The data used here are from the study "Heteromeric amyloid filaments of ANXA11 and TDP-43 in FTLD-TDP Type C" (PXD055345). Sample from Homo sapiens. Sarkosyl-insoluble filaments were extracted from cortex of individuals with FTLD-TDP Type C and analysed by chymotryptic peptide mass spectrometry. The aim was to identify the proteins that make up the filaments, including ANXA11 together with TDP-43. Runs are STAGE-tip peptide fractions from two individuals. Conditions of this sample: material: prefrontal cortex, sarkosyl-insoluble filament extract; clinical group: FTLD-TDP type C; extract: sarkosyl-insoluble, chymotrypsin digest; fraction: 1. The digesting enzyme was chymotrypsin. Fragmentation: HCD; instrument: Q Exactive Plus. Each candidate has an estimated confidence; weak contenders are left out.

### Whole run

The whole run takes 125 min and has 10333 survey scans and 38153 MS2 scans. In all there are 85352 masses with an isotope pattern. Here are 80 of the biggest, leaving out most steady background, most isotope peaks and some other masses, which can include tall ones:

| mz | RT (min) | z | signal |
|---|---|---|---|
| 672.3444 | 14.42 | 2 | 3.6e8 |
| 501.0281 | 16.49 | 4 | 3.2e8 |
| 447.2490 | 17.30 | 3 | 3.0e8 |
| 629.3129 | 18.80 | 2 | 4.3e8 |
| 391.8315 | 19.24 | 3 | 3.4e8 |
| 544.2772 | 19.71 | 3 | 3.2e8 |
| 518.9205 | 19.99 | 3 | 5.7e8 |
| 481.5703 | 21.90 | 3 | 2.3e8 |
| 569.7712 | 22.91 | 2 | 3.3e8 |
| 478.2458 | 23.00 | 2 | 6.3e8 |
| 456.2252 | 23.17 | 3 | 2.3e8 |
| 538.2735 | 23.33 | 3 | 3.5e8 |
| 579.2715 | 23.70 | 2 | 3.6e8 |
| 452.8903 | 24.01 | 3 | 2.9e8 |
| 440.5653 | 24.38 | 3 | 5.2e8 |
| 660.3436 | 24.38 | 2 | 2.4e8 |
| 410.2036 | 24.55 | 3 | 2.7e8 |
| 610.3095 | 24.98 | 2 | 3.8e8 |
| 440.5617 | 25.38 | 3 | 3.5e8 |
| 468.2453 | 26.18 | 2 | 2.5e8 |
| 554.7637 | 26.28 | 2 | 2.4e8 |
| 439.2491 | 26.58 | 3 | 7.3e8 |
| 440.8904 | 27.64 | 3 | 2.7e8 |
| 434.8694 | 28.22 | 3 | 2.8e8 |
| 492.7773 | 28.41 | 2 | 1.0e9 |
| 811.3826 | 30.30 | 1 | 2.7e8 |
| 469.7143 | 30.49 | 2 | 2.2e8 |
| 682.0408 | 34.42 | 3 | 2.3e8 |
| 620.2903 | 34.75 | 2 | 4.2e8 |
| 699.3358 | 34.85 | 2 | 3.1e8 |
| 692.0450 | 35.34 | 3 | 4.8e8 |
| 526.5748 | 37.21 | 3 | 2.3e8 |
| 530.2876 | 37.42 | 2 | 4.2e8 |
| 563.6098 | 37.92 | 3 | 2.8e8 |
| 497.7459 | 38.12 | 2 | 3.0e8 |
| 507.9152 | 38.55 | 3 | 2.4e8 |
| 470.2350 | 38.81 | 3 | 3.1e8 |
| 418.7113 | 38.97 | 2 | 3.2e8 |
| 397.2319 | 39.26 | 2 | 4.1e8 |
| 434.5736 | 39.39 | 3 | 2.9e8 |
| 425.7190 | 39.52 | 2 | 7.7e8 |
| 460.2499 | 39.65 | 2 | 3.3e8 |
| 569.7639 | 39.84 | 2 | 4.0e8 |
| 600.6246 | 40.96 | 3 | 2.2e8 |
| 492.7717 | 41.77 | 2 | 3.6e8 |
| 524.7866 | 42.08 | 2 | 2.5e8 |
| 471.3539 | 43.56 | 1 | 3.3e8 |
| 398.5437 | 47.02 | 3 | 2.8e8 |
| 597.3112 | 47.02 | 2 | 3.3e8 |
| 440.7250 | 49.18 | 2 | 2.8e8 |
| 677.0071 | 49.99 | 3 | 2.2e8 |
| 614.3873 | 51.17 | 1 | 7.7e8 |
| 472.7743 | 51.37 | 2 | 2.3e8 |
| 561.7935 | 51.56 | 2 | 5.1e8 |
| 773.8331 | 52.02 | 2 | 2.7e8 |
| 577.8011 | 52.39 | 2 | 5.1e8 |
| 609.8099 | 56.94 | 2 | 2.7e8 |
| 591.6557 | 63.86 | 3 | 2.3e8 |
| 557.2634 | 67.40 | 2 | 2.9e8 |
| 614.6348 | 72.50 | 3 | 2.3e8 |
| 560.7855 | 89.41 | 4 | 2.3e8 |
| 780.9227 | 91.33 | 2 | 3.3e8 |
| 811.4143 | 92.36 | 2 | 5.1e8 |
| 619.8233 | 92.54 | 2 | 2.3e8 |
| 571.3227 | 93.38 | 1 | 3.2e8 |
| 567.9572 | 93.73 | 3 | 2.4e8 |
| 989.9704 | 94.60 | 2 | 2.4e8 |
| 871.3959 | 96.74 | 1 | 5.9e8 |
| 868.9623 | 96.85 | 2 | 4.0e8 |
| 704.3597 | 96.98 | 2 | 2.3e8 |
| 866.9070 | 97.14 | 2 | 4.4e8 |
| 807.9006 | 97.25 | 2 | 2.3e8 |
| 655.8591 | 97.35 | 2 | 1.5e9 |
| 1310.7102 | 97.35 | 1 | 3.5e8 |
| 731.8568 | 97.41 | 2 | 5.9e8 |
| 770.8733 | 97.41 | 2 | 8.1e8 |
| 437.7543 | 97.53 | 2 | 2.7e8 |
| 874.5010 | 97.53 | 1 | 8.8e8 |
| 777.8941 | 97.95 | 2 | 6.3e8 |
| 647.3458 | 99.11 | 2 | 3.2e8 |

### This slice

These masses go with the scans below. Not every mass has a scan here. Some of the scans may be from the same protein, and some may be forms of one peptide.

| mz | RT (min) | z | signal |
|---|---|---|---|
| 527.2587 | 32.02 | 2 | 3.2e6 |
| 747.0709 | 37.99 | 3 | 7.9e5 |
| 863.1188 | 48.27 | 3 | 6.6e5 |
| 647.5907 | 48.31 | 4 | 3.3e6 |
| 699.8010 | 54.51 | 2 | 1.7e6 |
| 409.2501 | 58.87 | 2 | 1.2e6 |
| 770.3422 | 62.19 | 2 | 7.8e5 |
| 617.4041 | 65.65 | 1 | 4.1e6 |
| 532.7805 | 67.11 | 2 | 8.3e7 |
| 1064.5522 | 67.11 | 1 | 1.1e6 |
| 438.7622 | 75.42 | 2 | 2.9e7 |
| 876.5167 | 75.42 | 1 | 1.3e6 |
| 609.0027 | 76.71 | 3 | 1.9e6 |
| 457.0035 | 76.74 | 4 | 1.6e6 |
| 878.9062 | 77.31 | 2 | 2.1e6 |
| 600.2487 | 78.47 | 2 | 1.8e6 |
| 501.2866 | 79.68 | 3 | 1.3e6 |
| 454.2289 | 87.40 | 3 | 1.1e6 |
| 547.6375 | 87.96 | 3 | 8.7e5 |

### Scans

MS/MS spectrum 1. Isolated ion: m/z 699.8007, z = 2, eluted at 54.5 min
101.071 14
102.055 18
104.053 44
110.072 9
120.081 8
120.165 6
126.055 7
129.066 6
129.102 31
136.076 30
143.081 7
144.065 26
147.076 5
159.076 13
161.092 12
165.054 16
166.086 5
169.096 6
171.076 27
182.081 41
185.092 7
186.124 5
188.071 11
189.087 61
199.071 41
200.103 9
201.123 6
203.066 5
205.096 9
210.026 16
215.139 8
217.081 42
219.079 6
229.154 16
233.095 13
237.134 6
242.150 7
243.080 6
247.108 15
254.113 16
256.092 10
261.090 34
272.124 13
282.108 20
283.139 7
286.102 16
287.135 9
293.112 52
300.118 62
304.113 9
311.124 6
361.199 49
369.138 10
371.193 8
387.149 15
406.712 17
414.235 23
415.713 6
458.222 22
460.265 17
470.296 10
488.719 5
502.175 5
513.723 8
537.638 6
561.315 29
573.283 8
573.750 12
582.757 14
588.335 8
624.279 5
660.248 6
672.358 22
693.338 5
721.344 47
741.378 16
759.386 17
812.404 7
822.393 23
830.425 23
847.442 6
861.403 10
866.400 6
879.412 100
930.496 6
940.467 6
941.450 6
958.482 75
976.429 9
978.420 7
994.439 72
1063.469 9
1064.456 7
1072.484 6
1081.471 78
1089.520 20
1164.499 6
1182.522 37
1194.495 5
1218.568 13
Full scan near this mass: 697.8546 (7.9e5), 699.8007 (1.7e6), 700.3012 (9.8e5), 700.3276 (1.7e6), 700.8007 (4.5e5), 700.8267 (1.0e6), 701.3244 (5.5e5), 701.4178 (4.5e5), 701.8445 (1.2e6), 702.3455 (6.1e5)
Candidates, best first:
  DTTSDGTC[Carbamidomethyl]TVRW, probability 0.99
From: Dynein light chain Tctex-type 3 (DYNLT3, P51808)
Annotation:
159.076,int. GT
189.087,a2+
199.071,b2-H2O+
201.123,int. TV
203.066,int. SD
205.096,y1+
217.081,b2+
286.102,int. TSD-H2O
300.118,b3-H2O+
304.113,int. TSD
361.199,y2+
387.149,b4-H2O+
460.265,y3+
488.719,y8-H2O++
502.175,b5-H2O+
561.315,y4+
582.757,y10-H2O++
660.248,b7-H2O+
721.344,y5+
822.393,y6+
861.403,y7-H2O+
879.412,y7+
976.429,y8-H2O+
994.439,y8+
1063.469,y9-H2O+
1064.456,y9-NH3+
1081.471,y9+
1164.499,y10-H2O+
1182.522,y10+
1194.495,b11+

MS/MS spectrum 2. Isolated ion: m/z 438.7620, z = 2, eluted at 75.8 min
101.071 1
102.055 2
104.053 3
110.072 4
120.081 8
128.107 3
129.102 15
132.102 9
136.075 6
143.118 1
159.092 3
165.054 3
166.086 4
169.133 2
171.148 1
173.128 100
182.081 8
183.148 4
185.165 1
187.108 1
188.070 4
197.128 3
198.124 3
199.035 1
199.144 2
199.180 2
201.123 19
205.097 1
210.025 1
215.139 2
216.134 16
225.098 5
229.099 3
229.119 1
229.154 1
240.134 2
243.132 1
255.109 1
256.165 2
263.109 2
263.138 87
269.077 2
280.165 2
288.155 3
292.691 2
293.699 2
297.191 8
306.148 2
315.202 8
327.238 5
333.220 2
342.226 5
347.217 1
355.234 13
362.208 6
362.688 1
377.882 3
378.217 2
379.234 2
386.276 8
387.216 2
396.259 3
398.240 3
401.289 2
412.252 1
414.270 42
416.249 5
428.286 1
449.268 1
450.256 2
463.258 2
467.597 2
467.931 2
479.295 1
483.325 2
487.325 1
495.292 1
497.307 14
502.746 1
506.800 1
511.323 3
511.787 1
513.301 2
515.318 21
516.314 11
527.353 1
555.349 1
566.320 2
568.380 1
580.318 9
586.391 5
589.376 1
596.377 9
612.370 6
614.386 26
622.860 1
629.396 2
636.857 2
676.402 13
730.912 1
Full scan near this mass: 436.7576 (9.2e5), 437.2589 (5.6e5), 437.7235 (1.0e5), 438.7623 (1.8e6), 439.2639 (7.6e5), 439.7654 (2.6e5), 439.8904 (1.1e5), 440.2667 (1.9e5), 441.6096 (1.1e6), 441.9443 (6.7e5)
Candidates, best first:
  SLSKVVPF, probability 0.99
From: Phosphatidylserine lipase ABHD16A (ABHD16A, O95870)
Annotation:
120.081,imm F
166.086,y1+
169.133,int. VP-CO
171.148,int. VV-CO
173.128,a2+
197.128,int. VP
198.124,int. SK-H2O
199.144,int. VV
201.123,b2+
216.134,int. SK
263.138,y2+
288.155,b3+
297.191,int. SKV-H2O
315.202,int. SKV
327.238,int. KVV
347.217,b7-H2O++
362.208,y3+
398.240,b4-H2O+
414.270,int. SKVV
416.249,b4+
428.286,int. LSKV
487.325,a5+
497.307,b5-H2O+
515.318,b5+
586.391,a6+
589.376,y5+
596.377,b6-H2O+
614.386,b6+
676.402,y6+

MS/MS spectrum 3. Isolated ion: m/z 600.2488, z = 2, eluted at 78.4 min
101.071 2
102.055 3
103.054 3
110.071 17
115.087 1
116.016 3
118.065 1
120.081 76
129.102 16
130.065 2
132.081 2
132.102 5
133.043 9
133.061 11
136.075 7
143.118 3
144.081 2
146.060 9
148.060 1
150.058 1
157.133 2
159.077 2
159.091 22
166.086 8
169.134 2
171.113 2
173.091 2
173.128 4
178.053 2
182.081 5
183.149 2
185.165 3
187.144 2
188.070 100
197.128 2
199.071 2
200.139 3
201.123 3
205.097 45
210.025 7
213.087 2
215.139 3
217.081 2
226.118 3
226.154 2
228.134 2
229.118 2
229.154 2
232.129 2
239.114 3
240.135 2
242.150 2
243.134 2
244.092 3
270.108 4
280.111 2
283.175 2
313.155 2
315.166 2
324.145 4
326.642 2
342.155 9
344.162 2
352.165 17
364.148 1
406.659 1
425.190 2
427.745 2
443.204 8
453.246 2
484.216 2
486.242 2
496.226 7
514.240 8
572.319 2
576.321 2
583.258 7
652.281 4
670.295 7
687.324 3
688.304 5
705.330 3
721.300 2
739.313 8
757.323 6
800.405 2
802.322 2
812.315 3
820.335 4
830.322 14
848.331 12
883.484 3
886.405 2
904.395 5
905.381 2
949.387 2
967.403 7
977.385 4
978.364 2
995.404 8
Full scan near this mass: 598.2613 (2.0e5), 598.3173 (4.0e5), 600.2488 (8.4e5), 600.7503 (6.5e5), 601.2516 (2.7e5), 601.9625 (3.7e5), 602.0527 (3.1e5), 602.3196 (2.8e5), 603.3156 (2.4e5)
Candidates, best first:
  GFHTASSC[Carbamidomethyl]FW, probability 0.99
From: Dynein light chain Tctex-type 3 (DYNLT3, P51808)
Annotation:
110.071,imm H
120.081,imm F
133.043,imm C(cam)
159.077,int. AS
159.091,imm W
173.091,int. TA
205.097,b2+
239.114,int. HT
324.145,b3-H2O+
342.155,b3+
352.165,y2+
425.190,b4-H2O+
443.204,b4+
486.242,a5+
496.226,b5-H2O+
514.240,b5+
583.258,b6-H2O+
670.295,b7-H2O+
688.304,b7+
820.335,a8+
830.322,b8-H2O+
848.331,b8+
967.403,a9+
977.385,b9-H2O+
995.404,b9+

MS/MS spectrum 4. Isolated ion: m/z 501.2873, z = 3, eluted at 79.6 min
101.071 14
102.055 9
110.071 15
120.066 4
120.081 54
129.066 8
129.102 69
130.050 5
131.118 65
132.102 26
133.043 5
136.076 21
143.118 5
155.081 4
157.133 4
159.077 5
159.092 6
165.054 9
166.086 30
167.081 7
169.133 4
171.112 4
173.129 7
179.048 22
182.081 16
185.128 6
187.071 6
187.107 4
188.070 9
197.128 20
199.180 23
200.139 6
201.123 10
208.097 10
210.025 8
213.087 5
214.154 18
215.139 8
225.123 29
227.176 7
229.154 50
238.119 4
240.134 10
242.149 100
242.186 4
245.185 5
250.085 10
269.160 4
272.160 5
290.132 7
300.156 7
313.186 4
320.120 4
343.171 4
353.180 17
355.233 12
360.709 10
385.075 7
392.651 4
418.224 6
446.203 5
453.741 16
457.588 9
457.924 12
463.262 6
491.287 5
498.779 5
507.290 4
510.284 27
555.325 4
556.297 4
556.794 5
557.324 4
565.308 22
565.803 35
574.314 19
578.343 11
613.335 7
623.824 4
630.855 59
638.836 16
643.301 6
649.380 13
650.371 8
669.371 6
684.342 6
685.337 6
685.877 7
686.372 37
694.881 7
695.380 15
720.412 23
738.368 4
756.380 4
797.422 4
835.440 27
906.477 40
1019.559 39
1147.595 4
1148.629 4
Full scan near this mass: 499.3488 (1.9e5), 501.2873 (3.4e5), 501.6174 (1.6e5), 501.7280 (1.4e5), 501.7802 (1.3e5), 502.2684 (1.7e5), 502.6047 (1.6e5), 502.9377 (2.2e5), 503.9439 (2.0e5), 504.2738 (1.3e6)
Candidates, best first:
  LQLQLADAAKRGAF, probability 0.99
From: Thymidylate kinase (DTYMK, P23919)
Annotation:
101.071,imm Q
120.081,imm F
129.066,int. GA
157.133,int. LA-CO
159.077,int. AD-CO
166.086,y1+
185.128,int. LA
187.071,int. AD
200.139,int. AK
214.154,a2+
225.123,b2-NH3+
242.149,b2+
300.156,int. LAD
313.186,int. QLA
355.233,b3+
360.709,y7++
418.224,y8++
453.741,y9++
510.284,y10++
565.308,y11-H2O++
565.803,y11-NH3++
574.314,y11++
578.343,y5+
630.855,y12++
649.380,y6+
685.877,y13-H2O++
686.372,y13-NH3++
694.881,y13++
720.412,y7+
835.440,y8+
906.477,y9+
1019.559,y10+

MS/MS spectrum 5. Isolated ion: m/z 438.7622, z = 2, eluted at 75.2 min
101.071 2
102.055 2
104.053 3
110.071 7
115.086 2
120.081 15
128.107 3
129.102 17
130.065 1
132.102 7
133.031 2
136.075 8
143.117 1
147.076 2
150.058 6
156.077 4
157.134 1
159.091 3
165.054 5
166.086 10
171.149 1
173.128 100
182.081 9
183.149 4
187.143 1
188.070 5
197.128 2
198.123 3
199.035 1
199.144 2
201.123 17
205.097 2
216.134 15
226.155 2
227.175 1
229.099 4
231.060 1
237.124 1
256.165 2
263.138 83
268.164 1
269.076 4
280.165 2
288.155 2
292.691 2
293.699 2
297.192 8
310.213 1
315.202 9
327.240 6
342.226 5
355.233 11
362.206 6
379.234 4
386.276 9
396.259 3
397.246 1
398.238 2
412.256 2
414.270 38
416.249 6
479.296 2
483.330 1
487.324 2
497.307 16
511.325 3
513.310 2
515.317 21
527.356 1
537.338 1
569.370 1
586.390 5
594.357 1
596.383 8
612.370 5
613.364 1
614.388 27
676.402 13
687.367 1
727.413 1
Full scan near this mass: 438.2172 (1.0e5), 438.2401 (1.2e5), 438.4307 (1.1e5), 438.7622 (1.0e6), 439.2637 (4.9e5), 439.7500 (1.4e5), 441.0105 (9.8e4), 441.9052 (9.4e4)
The same precursor as scan 2. The peaks in common include scan 2's b3+, b4+, b5+, b6+, y1+, y2+, y3+ and y6+.
Candidates, best first:
  SLSKVVPF, probability 0.99
From: Phosphatidylserine lipase ABHD16A (ABHD16A, O95870)
Annotation:
120.081,imm F
166.086,y1+
171.149,int. VV-CO
173.128,a2+
197.128,int. VP
198.123,int. SK-H2O
199.144,int. VV
201.123,b2+
216.134,int. SK
263.138,y2+
288.155,b3+
297.192,int. SKV-H2O
315.202,int. SKV
327.240,int. KVV
362.206,y3+
398.238,b4-H2O+
414.270,int. SKVV
416.249,b4+
487.324,a5+
497.307,b5-H2O+
515.317,b5+
586.390,a6+
614.388,b6+
676.402,y6+

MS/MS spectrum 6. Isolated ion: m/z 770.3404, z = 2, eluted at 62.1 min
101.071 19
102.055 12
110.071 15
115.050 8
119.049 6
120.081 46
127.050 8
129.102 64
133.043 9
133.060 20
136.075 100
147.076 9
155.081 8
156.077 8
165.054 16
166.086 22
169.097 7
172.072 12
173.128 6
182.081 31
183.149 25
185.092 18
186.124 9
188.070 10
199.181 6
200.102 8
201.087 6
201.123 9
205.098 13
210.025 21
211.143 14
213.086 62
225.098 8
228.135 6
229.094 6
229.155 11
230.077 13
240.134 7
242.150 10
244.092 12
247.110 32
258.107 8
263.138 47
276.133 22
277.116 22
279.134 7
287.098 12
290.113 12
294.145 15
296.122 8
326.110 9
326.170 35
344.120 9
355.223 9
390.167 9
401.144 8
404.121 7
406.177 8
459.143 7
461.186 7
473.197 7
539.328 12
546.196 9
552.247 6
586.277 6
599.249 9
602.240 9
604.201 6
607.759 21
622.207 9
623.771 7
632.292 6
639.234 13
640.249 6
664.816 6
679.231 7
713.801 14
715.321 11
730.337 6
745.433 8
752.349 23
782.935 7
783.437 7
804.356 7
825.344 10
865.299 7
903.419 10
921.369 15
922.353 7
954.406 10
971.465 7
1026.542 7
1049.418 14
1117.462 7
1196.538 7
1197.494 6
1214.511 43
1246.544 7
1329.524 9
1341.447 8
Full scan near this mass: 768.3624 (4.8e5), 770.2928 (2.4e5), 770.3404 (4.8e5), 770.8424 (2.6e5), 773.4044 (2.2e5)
Candidates, best first:
  LPDPYQ[Deamidated]KQC[Carbamidomethyl]DQF, probability 0.90
  LPDPYQKQ[Deamidated]C[Carbamidomethyl]DQF, probability 0.05
These differ only in where the modification sits.
From: Prosaposin (PSAP, P07602)
Annotation, taking the likeliest candidate:
101.071,imm Q
120.081,imm F
133.043,imm C(cam)
136.075,imm Y
166.086,y1+
183.149,a2+
211.143,b2+
276.133,y2-H2O+
277.116,y2-NH3+
294.145,y2+
326.170,b3+
390.167,int. PYQ[Deamidated]
404.121,int. QC[Carbamidomethyl]D
586.277,b5+
599.249,y9-NH3++
602.240,int. PDPYQ[Deamidated]
607.759,y9++
623.771,b10++
713.801,y11++
715.321,b6+
730.337,int. PDPYQ[Deamidated]K
825.344,y6+
954.406,y7+
971.465,b8+
1117.462,y8+
1197.494,y9-NH3+
1214.511,y9+
1246.544,b10+
1329.524,y10+

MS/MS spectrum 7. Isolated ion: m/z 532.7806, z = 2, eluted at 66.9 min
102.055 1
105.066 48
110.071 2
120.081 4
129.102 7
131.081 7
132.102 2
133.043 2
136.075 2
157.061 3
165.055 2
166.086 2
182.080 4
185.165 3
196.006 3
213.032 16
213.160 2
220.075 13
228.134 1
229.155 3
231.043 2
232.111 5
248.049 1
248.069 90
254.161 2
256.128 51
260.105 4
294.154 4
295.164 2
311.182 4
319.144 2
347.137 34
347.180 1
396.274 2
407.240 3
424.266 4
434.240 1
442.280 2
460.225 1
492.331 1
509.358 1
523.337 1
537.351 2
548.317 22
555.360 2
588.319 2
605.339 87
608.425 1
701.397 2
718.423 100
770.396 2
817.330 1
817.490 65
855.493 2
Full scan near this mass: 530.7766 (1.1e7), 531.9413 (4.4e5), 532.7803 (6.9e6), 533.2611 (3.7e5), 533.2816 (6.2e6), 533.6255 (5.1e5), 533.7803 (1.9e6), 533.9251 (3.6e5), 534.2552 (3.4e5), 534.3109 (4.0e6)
Candidates, best first:
  SC[Carbamidomethyl]VLGPRLY, probability 0.99
From: Phosphatidylserine lipase ABHD16A (ABHD16A, O95870)
Annotation:
133.043,imm C(cam)
136.075,imm Y
182.080,y1+
185.165,int. VL-CO
213.160,int. VL
220.075,a2+
232.111,int. C[Carbamidomethyl]V-CO
248.069,b2+
254.161,int. PR
260.105,int. C[Carbamidomethyl]V
295.164,y2+
311.182,int. GPR
319.144,a3+
347.137,b3+
424.266,int. LGPR
434.240,y3-NH3+
460.225,b4+
548.317,y4+
605.339,y5+
701.397,y6-NH3+
718.423,y6+
770.396,b7+
817.490,y7+

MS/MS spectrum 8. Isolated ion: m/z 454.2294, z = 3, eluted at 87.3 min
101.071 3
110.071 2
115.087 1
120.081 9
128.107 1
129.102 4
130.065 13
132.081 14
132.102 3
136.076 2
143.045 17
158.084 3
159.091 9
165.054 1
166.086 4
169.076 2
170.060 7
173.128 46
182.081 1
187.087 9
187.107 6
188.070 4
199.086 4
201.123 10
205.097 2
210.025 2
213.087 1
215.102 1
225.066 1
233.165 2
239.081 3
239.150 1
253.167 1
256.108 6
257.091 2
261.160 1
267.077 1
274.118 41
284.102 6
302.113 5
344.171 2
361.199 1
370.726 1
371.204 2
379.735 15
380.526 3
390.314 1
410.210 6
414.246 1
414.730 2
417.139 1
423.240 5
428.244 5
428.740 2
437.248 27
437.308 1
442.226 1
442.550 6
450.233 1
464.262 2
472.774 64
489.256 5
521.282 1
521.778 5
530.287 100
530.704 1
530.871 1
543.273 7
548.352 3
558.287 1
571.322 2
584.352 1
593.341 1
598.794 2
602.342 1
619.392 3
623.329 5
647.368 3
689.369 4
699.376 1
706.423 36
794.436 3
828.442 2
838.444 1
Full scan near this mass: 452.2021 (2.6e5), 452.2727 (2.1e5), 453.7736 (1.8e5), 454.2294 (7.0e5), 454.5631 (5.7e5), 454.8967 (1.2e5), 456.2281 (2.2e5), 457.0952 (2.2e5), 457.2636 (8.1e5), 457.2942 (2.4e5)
Candidates, best first:
  DWDVRSIQRW, probability 0.99
From: Ceramide synthase 6 (CERS6, Q6ZMG9)
Annotation:
101.071,imm Q
159.091,imm W
173.128,int. SI-CO
187.087,y1-H2O+
187.107,int. DV-CO
201.123,int. SI
205.097,y1+
215.102,int. DV
274.118,a2+
284.102,b2-H2O+
302.113,b2+
344.171,y2-NH3+
361.199,y2+
371.204,int. DVR
414.730,y6-NH3++
417.139,b3+
423.240,y6++
464.262,y7-NH3++
472.774,y7++
489.256,y3+
521.282,y8-H2O++
521.778,y8-NH3++
530.287,y8++
602.342,y4+
623.329,y9++
689.369,y5+
828.442,y6-NH3+

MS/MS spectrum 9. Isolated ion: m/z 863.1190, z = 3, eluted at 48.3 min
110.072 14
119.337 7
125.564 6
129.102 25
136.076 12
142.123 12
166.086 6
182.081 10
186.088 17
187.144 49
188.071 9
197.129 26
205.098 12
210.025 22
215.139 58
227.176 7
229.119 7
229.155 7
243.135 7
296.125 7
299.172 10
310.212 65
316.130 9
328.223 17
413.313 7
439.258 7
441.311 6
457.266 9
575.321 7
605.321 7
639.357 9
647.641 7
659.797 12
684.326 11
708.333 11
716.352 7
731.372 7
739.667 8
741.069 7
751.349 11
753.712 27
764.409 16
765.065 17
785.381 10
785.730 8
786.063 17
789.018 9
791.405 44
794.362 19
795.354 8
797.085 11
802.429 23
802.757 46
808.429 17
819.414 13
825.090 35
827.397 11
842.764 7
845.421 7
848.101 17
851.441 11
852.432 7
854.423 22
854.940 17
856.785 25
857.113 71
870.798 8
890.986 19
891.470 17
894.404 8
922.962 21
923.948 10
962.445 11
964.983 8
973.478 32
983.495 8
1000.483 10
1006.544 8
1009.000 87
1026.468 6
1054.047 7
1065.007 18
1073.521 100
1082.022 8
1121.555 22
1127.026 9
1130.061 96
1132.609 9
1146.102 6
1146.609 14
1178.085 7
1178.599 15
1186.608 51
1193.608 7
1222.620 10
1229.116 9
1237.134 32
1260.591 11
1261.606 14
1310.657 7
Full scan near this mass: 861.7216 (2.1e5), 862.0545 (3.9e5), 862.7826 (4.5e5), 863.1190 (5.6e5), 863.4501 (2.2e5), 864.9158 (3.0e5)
Candidates, best first:
  ITILEATHRNQSSENKRQLANY via the M+1 peak, probability 0.99
From: Phosphatidylserine lipase ABHD16A (ABHD16A, O95870)
Annotation:
110.072,imm H
136.076,imm Y
182.081,y1+
186.088,int. AN
187.144,a2+
197.129,b2-H2O+
215.139,b2+
227.176,int. IL
243.135,int. LE
296.125,y2+
299.172,int. LAN
310.212,b3-H2O+
328.223,b3+
413.313,a4+
441.311,b4+
457.266,int. TILE
575.321,b10++
639.357,b11++
753.712,y19+++
764.409,y6+
791.405,y20+++
825.090,y21+++
845.421,y14-H2O++
854.423,y14++
856.785,p-H2O+++
857.113,p-NH3+++
922.962,y15++
964.983,y16-NH3++
973.478,y16++
1000.483,y17-NH3++
1006.544,y8+
1009.000,y17++
1054.047,b18++
1065.007,y18-NH3++
1073.521,y18++
1121.555,y19-NH3++
1130.061,y19++
1132.609,b10-NH3+
1146.102,b20++
1146.609,b20++ isotope
1178.085,y20-NH3++
1186.608,y20++
1222.620,y10+
1237.134,y21++

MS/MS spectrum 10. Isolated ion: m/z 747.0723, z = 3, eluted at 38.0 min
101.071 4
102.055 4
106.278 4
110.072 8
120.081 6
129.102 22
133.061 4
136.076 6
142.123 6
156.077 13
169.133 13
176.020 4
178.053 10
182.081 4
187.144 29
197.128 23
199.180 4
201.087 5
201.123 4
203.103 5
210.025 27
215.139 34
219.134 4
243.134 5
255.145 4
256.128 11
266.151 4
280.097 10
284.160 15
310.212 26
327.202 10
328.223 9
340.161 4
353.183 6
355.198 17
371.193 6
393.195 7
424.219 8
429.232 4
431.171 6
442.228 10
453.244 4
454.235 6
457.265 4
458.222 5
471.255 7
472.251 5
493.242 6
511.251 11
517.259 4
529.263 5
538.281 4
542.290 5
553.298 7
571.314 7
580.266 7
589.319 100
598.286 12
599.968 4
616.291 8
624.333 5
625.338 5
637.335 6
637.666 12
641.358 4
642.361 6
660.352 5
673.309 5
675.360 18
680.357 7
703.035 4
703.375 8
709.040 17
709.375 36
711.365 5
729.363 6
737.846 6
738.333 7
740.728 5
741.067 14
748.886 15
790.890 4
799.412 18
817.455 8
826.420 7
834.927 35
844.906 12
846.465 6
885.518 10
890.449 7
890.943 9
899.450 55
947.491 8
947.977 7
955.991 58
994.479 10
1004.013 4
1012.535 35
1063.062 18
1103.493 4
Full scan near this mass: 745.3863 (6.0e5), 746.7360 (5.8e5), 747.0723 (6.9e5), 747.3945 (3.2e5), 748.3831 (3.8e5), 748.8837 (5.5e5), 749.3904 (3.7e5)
Candidates, best first:
  ITILEATHRNQSSENKRQL via the M+1 peak, probability 0.99
From: Phosphatidylserine lipase ABHD16A (ABHD16A, O95870)
Annotation:
101.071,imm Q
102.055,imm E
110.072,imm H
187.144,a2+
197.128,b2-H2O+
215.139,b2+
243.134,y2-NH3+
310.212,b3-H2O+
328.223,b3+
429.232,y7-NH3++
457.265,int. TILE
472.251,y8-H2O++
637.666,y16+++
675.360,y17+++
680.357,y11++
709.040,y18+++
709.375,y18+++ isotope
740.728,p-H2O+++
741.067,p-NH3+++
748.886,y12++
799.412,y13++
826.420,y14-NH3++
834.927,y14++
890.449,y15-H2O++
890.943,y15-NH3++
899.450,y15++
955.991,y16++
1004.013,y17-NH3++
1012.535,y17++
1063.062,y18++

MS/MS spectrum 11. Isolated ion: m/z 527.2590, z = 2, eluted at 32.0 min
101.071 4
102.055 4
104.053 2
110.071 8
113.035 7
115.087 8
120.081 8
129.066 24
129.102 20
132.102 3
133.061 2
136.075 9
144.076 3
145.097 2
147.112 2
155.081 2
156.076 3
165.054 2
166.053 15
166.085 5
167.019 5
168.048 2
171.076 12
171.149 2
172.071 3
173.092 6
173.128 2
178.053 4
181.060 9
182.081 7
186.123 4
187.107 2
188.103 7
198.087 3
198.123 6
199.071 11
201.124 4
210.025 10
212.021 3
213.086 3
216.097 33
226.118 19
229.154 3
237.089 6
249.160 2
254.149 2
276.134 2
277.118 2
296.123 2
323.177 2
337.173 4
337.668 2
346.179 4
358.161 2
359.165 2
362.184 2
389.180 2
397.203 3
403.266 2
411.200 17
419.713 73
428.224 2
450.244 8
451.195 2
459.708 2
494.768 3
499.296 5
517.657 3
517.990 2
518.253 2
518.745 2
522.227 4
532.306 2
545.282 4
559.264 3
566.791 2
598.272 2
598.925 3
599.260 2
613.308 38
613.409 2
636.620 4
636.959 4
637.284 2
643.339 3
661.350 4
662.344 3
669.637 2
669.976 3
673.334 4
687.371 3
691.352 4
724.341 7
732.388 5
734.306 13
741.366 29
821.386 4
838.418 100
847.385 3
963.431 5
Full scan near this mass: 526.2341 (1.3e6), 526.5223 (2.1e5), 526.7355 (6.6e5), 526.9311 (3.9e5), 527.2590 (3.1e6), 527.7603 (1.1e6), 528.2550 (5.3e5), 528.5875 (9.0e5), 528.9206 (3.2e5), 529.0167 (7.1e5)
Candidates, best first:
  TNPQYRQF, probability 0.99
From: Phosphatidylserine lipase ABHD16A (ABHD16A, O95870)
Annotation:
101.071,imm Q
120.081,imm F
136.075,imm Y
166.085,y1+
188.103,a2+
198.087,b2-H2O+
198.123,int. PQ-CO
199.071,b2-NH3+
216.097,b2+
226.118,int. PQ
276.134,y2-H2O+
277.118,y2-NH3+
296.123,b3-NH3+
389.180,int. PQY
411.200,y6-NH3++
419.713,y6++
450.244,y3+
518.253,p-H2O++
518.745,p-NH3++
545.282,int. PQYR
613.308,y4+
724.341,y5-NH3+
741.366,y5+
821.386,y6-NH3+
838.418,y6+

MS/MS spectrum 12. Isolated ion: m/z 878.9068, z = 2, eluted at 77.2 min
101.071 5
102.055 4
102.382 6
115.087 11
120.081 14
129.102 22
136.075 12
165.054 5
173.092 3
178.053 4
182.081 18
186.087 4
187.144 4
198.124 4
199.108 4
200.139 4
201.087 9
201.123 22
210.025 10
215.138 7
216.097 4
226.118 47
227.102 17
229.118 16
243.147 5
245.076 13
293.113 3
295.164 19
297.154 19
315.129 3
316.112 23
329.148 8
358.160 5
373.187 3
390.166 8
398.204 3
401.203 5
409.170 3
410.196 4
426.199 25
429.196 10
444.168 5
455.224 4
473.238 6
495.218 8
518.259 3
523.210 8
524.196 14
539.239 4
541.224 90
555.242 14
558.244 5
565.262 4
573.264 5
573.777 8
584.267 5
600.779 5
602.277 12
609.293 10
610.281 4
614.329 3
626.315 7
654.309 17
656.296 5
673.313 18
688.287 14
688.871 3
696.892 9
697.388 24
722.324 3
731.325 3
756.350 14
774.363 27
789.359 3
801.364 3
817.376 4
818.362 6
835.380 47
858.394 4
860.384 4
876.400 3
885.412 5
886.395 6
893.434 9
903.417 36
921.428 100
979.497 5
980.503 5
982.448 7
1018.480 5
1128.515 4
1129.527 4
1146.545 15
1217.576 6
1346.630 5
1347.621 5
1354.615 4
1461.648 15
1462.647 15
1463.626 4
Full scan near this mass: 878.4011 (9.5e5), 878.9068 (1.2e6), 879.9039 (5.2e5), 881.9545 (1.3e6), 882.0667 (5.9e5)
Candidates, best first:
  KNTEEATFPQAEDLY via the M+1 peak, probability 0.99
From: Ceramide synthase 6 (CERS6, Q6ZMG9)
Annotation:
101.071,imm Q
102.055,imm E
120.081,imm F
136.075,imm Y
173.092,int. AT
182.081,y1+
201.087,int. EA
201.123,int. DL-CO
216.097,int. NT
226.118,b2-NH3+
229.118,int. DL
243.147,b2+
245.076,int. ED
295.164,y2+
297.154,int. PQA
316.112,int. AED
329.148,int. QAE
358.160,int. EDL
373.187,int. FPQ
410.196,y3+
426.199,int. PQAE
429.196,int. AEDL
455.224,b4-H2O+
473.238,b4+
539.239,y4+
541.224,int. PQAED
565.262,b10-NH3++
573.777,b10++
584.267,b5-H2O+
600.779,b11-NH3++
602.277,b5+
609.293,b11++
610.281,y5+
654.309,int. PQAEDL
656.296,b6-NH3+
673.313,b6+
722.324,b13-H2O++
731.325,b13++
756.350,b7-H2O+
774.363,b7+
817.376,y7-H2O+
818.362,y7-NH3+
835.380,y7+
893.434,a8+
903.417,b8-H2O+
921.428,b8+
982.448,y8+
1018.480,b9+
1128.515,b10-H2O+
1129.527,b10-NH3+
1146.545,b10+
1217.576,b11+
1346.630,b12+
1461.648,b13+
1462.647,b13+ isotope

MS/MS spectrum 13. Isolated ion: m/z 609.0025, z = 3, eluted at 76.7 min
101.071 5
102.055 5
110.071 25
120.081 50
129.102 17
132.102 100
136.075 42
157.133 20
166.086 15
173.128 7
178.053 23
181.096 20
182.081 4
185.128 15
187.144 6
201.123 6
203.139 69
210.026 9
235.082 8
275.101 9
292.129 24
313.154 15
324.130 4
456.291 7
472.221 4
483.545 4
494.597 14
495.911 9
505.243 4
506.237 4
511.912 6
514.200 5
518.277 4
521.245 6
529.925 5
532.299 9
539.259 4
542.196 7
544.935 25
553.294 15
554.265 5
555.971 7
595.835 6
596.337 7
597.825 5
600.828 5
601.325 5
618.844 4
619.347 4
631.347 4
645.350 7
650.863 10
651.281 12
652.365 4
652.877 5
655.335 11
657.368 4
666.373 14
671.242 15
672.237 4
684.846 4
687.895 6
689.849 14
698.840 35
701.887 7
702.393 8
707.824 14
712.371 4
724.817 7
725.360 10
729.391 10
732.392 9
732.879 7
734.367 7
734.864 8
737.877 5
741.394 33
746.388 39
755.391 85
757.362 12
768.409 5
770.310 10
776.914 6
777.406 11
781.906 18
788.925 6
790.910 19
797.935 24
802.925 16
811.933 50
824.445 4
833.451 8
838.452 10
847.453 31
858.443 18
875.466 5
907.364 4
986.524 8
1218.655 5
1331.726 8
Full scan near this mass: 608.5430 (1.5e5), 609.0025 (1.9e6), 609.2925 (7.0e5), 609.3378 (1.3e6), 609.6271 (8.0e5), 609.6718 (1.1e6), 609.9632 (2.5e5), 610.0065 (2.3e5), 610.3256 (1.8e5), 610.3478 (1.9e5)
Candidates, best first:
  YQPRALEKHADSILAL, probability 0.99
From: Phosphatidylserine lipase ABHD16A (ABHD16A, O95870)
Annotation:
101.071,imm Q
102.055,imm E
110.071,imm H
132.102,y1+
136.075,imm Y
173.128,int. SI-CO
185.128,y2-H2O+
201.123,int. SI
203.139,y2+
275.101,b2-NH3+
292.129,b2+
324.130,int. HAD
553.294,b9-H2O++
596.337,y11-H2O++
597.825,b10++
655.335,b11++
689.849,b12-H2O++
698.840,b12++
702.393,y7+
712.371,b6-NH3+
729.391,b6+
746.388,b13-H2O++
755.391,b13++
802.925,b14-H2O++
811.933,b14++
838.452,b15-H2O++
847.453,b15++
858.443,b7+

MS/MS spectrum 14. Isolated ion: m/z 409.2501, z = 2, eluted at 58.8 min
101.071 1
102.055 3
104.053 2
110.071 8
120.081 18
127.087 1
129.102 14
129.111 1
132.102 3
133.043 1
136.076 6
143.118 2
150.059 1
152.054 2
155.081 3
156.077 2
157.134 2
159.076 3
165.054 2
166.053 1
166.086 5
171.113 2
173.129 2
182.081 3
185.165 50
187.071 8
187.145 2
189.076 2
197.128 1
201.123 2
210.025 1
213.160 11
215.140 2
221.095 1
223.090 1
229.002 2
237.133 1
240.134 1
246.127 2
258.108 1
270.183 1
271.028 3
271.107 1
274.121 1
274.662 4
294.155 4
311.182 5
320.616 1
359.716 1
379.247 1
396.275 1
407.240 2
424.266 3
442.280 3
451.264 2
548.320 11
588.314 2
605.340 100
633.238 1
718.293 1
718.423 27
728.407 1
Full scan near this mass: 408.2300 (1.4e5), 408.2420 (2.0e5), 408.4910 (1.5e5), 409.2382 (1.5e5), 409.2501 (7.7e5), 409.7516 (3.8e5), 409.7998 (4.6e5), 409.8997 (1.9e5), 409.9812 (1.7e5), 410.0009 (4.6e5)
Compared with scan 7, the neutral mass is about 247.06 Da lighter. Shared peaks include that scan's y1+, y4+, y5+ and y6+. Moved by the same mass: that scan's b4+ to 213.160 (b2+ here).
Candidates, best first:
  VLGPRLY, probability 0.99
From: Phosphatidylserine lipase ABHD16A (ABHD16A, O95870)
Annotation:
127.087,int. GP-CO
136.076,imm Y
143.118,int. LG-CO
155.081,int. GP
171.113,int. LG
182.081,y1+
185.165,a2+
213.160,b2+
270.183,b3+
274.662,y4++
311.182,int. GPR
359.716,y6++
424.266,int. LGPR
451.264,y3+
548.320,y4+
588.314,y5-NH3+
605.340,y5+
718.423,y6+

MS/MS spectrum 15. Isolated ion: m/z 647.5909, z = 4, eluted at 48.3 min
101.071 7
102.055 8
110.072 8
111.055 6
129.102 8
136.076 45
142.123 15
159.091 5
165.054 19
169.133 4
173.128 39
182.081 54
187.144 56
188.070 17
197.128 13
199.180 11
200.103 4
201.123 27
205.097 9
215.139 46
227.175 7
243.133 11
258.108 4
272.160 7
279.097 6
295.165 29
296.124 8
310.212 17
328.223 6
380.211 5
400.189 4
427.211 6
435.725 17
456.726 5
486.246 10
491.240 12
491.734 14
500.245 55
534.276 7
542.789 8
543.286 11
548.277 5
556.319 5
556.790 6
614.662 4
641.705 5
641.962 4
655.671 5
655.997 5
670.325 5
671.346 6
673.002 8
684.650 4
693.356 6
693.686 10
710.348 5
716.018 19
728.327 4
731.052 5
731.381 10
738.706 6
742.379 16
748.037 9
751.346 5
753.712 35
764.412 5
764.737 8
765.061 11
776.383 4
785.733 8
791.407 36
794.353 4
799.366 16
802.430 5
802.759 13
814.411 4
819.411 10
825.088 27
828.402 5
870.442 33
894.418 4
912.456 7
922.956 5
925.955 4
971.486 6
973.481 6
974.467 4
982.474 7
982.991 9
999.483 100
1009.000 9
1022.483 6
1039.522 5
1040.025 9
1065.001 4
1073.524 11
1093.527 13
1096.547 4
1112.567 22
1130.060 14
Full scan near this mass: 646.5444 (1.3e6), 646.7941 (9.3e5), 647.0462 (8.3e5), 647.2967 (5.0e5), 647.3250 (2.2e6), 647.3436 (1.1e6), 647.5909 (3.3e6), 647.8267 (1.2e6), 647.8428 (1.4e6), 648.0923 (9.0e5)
Candidates, best first:
  ITILEATHRNQSSENKRQLANY via the M+1 peak, probability 0.99
From: Phosphatidylserine lipase ABHD16A (ABHD16A, O95870)
Annotation:
101.071,imm Q
102.055,imm E
110.072,imm H
136.076,imm Y
182.081,y1+
187.144,a2+
197.128,b2-H2O+
215.139,b2+
279.097,y2-NH3+
296.124,y2+
310.212,b3-H2O+
328.223,b3+
673.002,y17+++
710.348,y12-H2O++
716.018,y18+++
753.712,y19+++
764.412,y6+
776.383,y13++
791.407,y20+++
802.430,b21+++
802.759,b21+++ isotope
825.088,y21+++
922.956,y15++
973.481,y16++
1009.000,y17++
1065.001,y18-NH3++
1073.524,y18++
1130.060,y19++

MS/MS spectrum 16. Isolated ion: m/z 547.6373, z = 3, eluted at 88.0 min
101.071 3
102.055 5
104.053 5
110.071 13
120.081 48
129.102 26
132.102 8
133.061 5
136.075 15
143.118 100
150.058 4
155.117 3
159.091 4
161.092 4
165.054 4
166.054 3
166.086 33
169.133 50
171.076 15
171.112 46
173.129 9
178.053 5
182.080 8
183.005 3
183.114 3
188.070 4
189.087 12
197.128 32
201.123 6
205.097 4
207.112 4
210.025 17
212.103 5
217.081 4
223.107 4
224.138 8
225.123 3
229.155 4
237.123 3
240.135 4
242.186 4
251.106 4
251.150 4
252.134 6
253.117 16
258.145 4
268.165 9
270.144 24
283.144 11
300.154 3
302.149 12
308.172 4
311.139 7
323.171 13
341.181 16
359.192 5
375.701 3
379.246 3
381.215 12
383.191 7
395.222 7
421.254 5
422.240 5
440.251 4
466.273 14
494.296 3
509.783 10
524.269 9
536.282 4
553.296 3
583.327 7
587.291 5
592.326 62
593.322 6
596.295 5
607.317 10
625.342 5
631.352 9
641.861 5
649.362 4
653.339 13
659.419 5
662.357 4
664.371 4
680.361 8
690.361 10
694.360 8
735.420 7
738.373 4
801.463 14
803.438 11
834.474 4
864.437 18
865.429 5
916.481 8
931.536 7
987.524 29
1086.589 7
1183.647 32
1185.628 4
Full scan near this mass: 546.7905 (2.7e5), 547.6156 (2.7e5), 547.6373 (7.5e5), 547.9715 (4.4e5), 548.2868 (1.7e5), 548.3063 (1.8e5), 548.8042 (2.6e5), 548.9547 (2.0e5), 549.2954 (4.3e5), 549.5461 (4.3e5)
Candidates, best first:
  AVSTVPVADGLHLKSF, probability 0.99
From: N(G),N(G)-dimethylarginine dimethylaminohydrolase 1 (DDAH1, O94760)
Annotation:
110.071,imm H
120.081,imm F
143.118,a2+
161.092,int. ST-CO
166.086,y1+
169.133,int. VP-CO
171.076,int. ST-H2O
171.112,b2+
173.129,int. TV-CO
183.114,int. TV-H2O
189.087,int. ST
197.128,int. VP
201.123,int. TV
240.135,b3-H2O+
242.186,int. LK
251.150,int. LH
253.117,y2+
258.145,b3+
268.165,int. PVA
308.172,int. GLH
341.181,b4-H2O+
359.192,b4+
379.246,int. HLK
381.215,y3+
383.191,int. PVAD
421.254,int. GLHL
440.251,b5-H2O+
466.273,int. HLKS
494.296,y4+
553.296,int. PVADGL
583.327,y11-H2O++
592.326,y11++
631.352,y5+
641.861,y12++
801.463,y7+
916.481,y8+
987.524,y9+
1086.589,y10+
1183.647,y11+

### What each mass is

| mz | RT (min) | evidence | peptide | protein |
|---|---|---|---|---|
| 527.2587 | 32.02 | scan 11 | TNPQYRQF | ABHD16A |
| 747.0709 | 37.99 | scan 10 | ITILEATHRNQSSENKRQL via the M+1 peak | ABHD16A |
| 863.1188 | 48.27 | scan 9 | ITILEATHRNQSSENKRQLANY via the M+1 peak | ABHD16A |
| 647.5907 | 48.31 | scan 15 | ITILEATHRNQSSENKRQLANY via the M+1 peak | ABHD16A |
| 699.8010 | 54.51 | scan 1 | DTTSDGTC[Carbamidomethyl]TVRW | DYNLT3 |
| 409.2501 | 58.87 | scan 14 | VLGPRLY | ABHD16A |
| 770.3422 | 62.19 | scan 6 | LPDPYQ[Deamidated]KQC[Carbamidomethyl]DQF (site uncertain) | PSAP |
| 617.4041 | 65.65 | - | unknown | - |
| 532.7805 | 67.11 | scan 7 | SC[Carbamidomethyl]VLGPRLY | ABHD16A |
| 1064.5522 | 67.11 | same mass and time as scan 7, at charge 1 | SC[Carbamidomethyl]VLGPRLY | ABHD16A |
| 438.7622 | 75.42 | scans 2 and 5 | SLSKVVPF | ABHD16A |
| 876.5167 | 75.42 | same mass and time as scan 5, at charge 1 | SLSKVVPF | ABHD16A |
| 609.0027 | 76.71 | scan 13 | YQPRALEKHADSILAL | ABHD16A |
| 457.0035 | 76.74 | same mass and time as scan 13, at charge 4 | YQPRALEKHADSILAL | ABHD16A |
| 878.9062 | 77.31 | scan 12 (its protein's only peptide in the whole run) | KNTEEATFPQAEDLY via the M+1 peak | CERS6 (rests on one peptide) |
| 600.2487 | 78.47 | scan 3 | GFHTASSC[Carbamidomethyl]FW | DYNLT3 |
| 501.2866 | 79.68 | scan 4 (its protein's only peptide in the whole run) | LQLQLADAAKRGAF | DTYMK (rests on one peptide) |
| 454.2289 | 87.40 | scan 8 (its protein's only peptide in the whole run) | DWDVRSIQRW | CERS6 (rests on one peptide) |
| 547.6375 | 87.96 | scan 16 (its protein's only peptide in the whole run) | AVSTVPVADGLHLKSF | DDAH1 (rests on one peptide) |

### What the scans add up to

- Scans 1 and 3: 2 peptides of Dynein light chain Tctex-type 3 (DYNLT3, P51808). These scans cover residues 77-98 of its 116 residues.
- Scans 2, 5, 7, 9, 10, 11, 13, 14 and 15: 7 peptides of Phosphatidylserine lipase ABHD16A (ABHD16A, O95870). These scans cover residues 6-14, 48-63, 89-96 and 120-149 of its 558 residues.
- Scans 8 and 12: 2 peptides of Ceramide synthase 6 (CERS6, Q6ZMG9). These scans cover residues 25-39 and 107-116 of its 384 residues.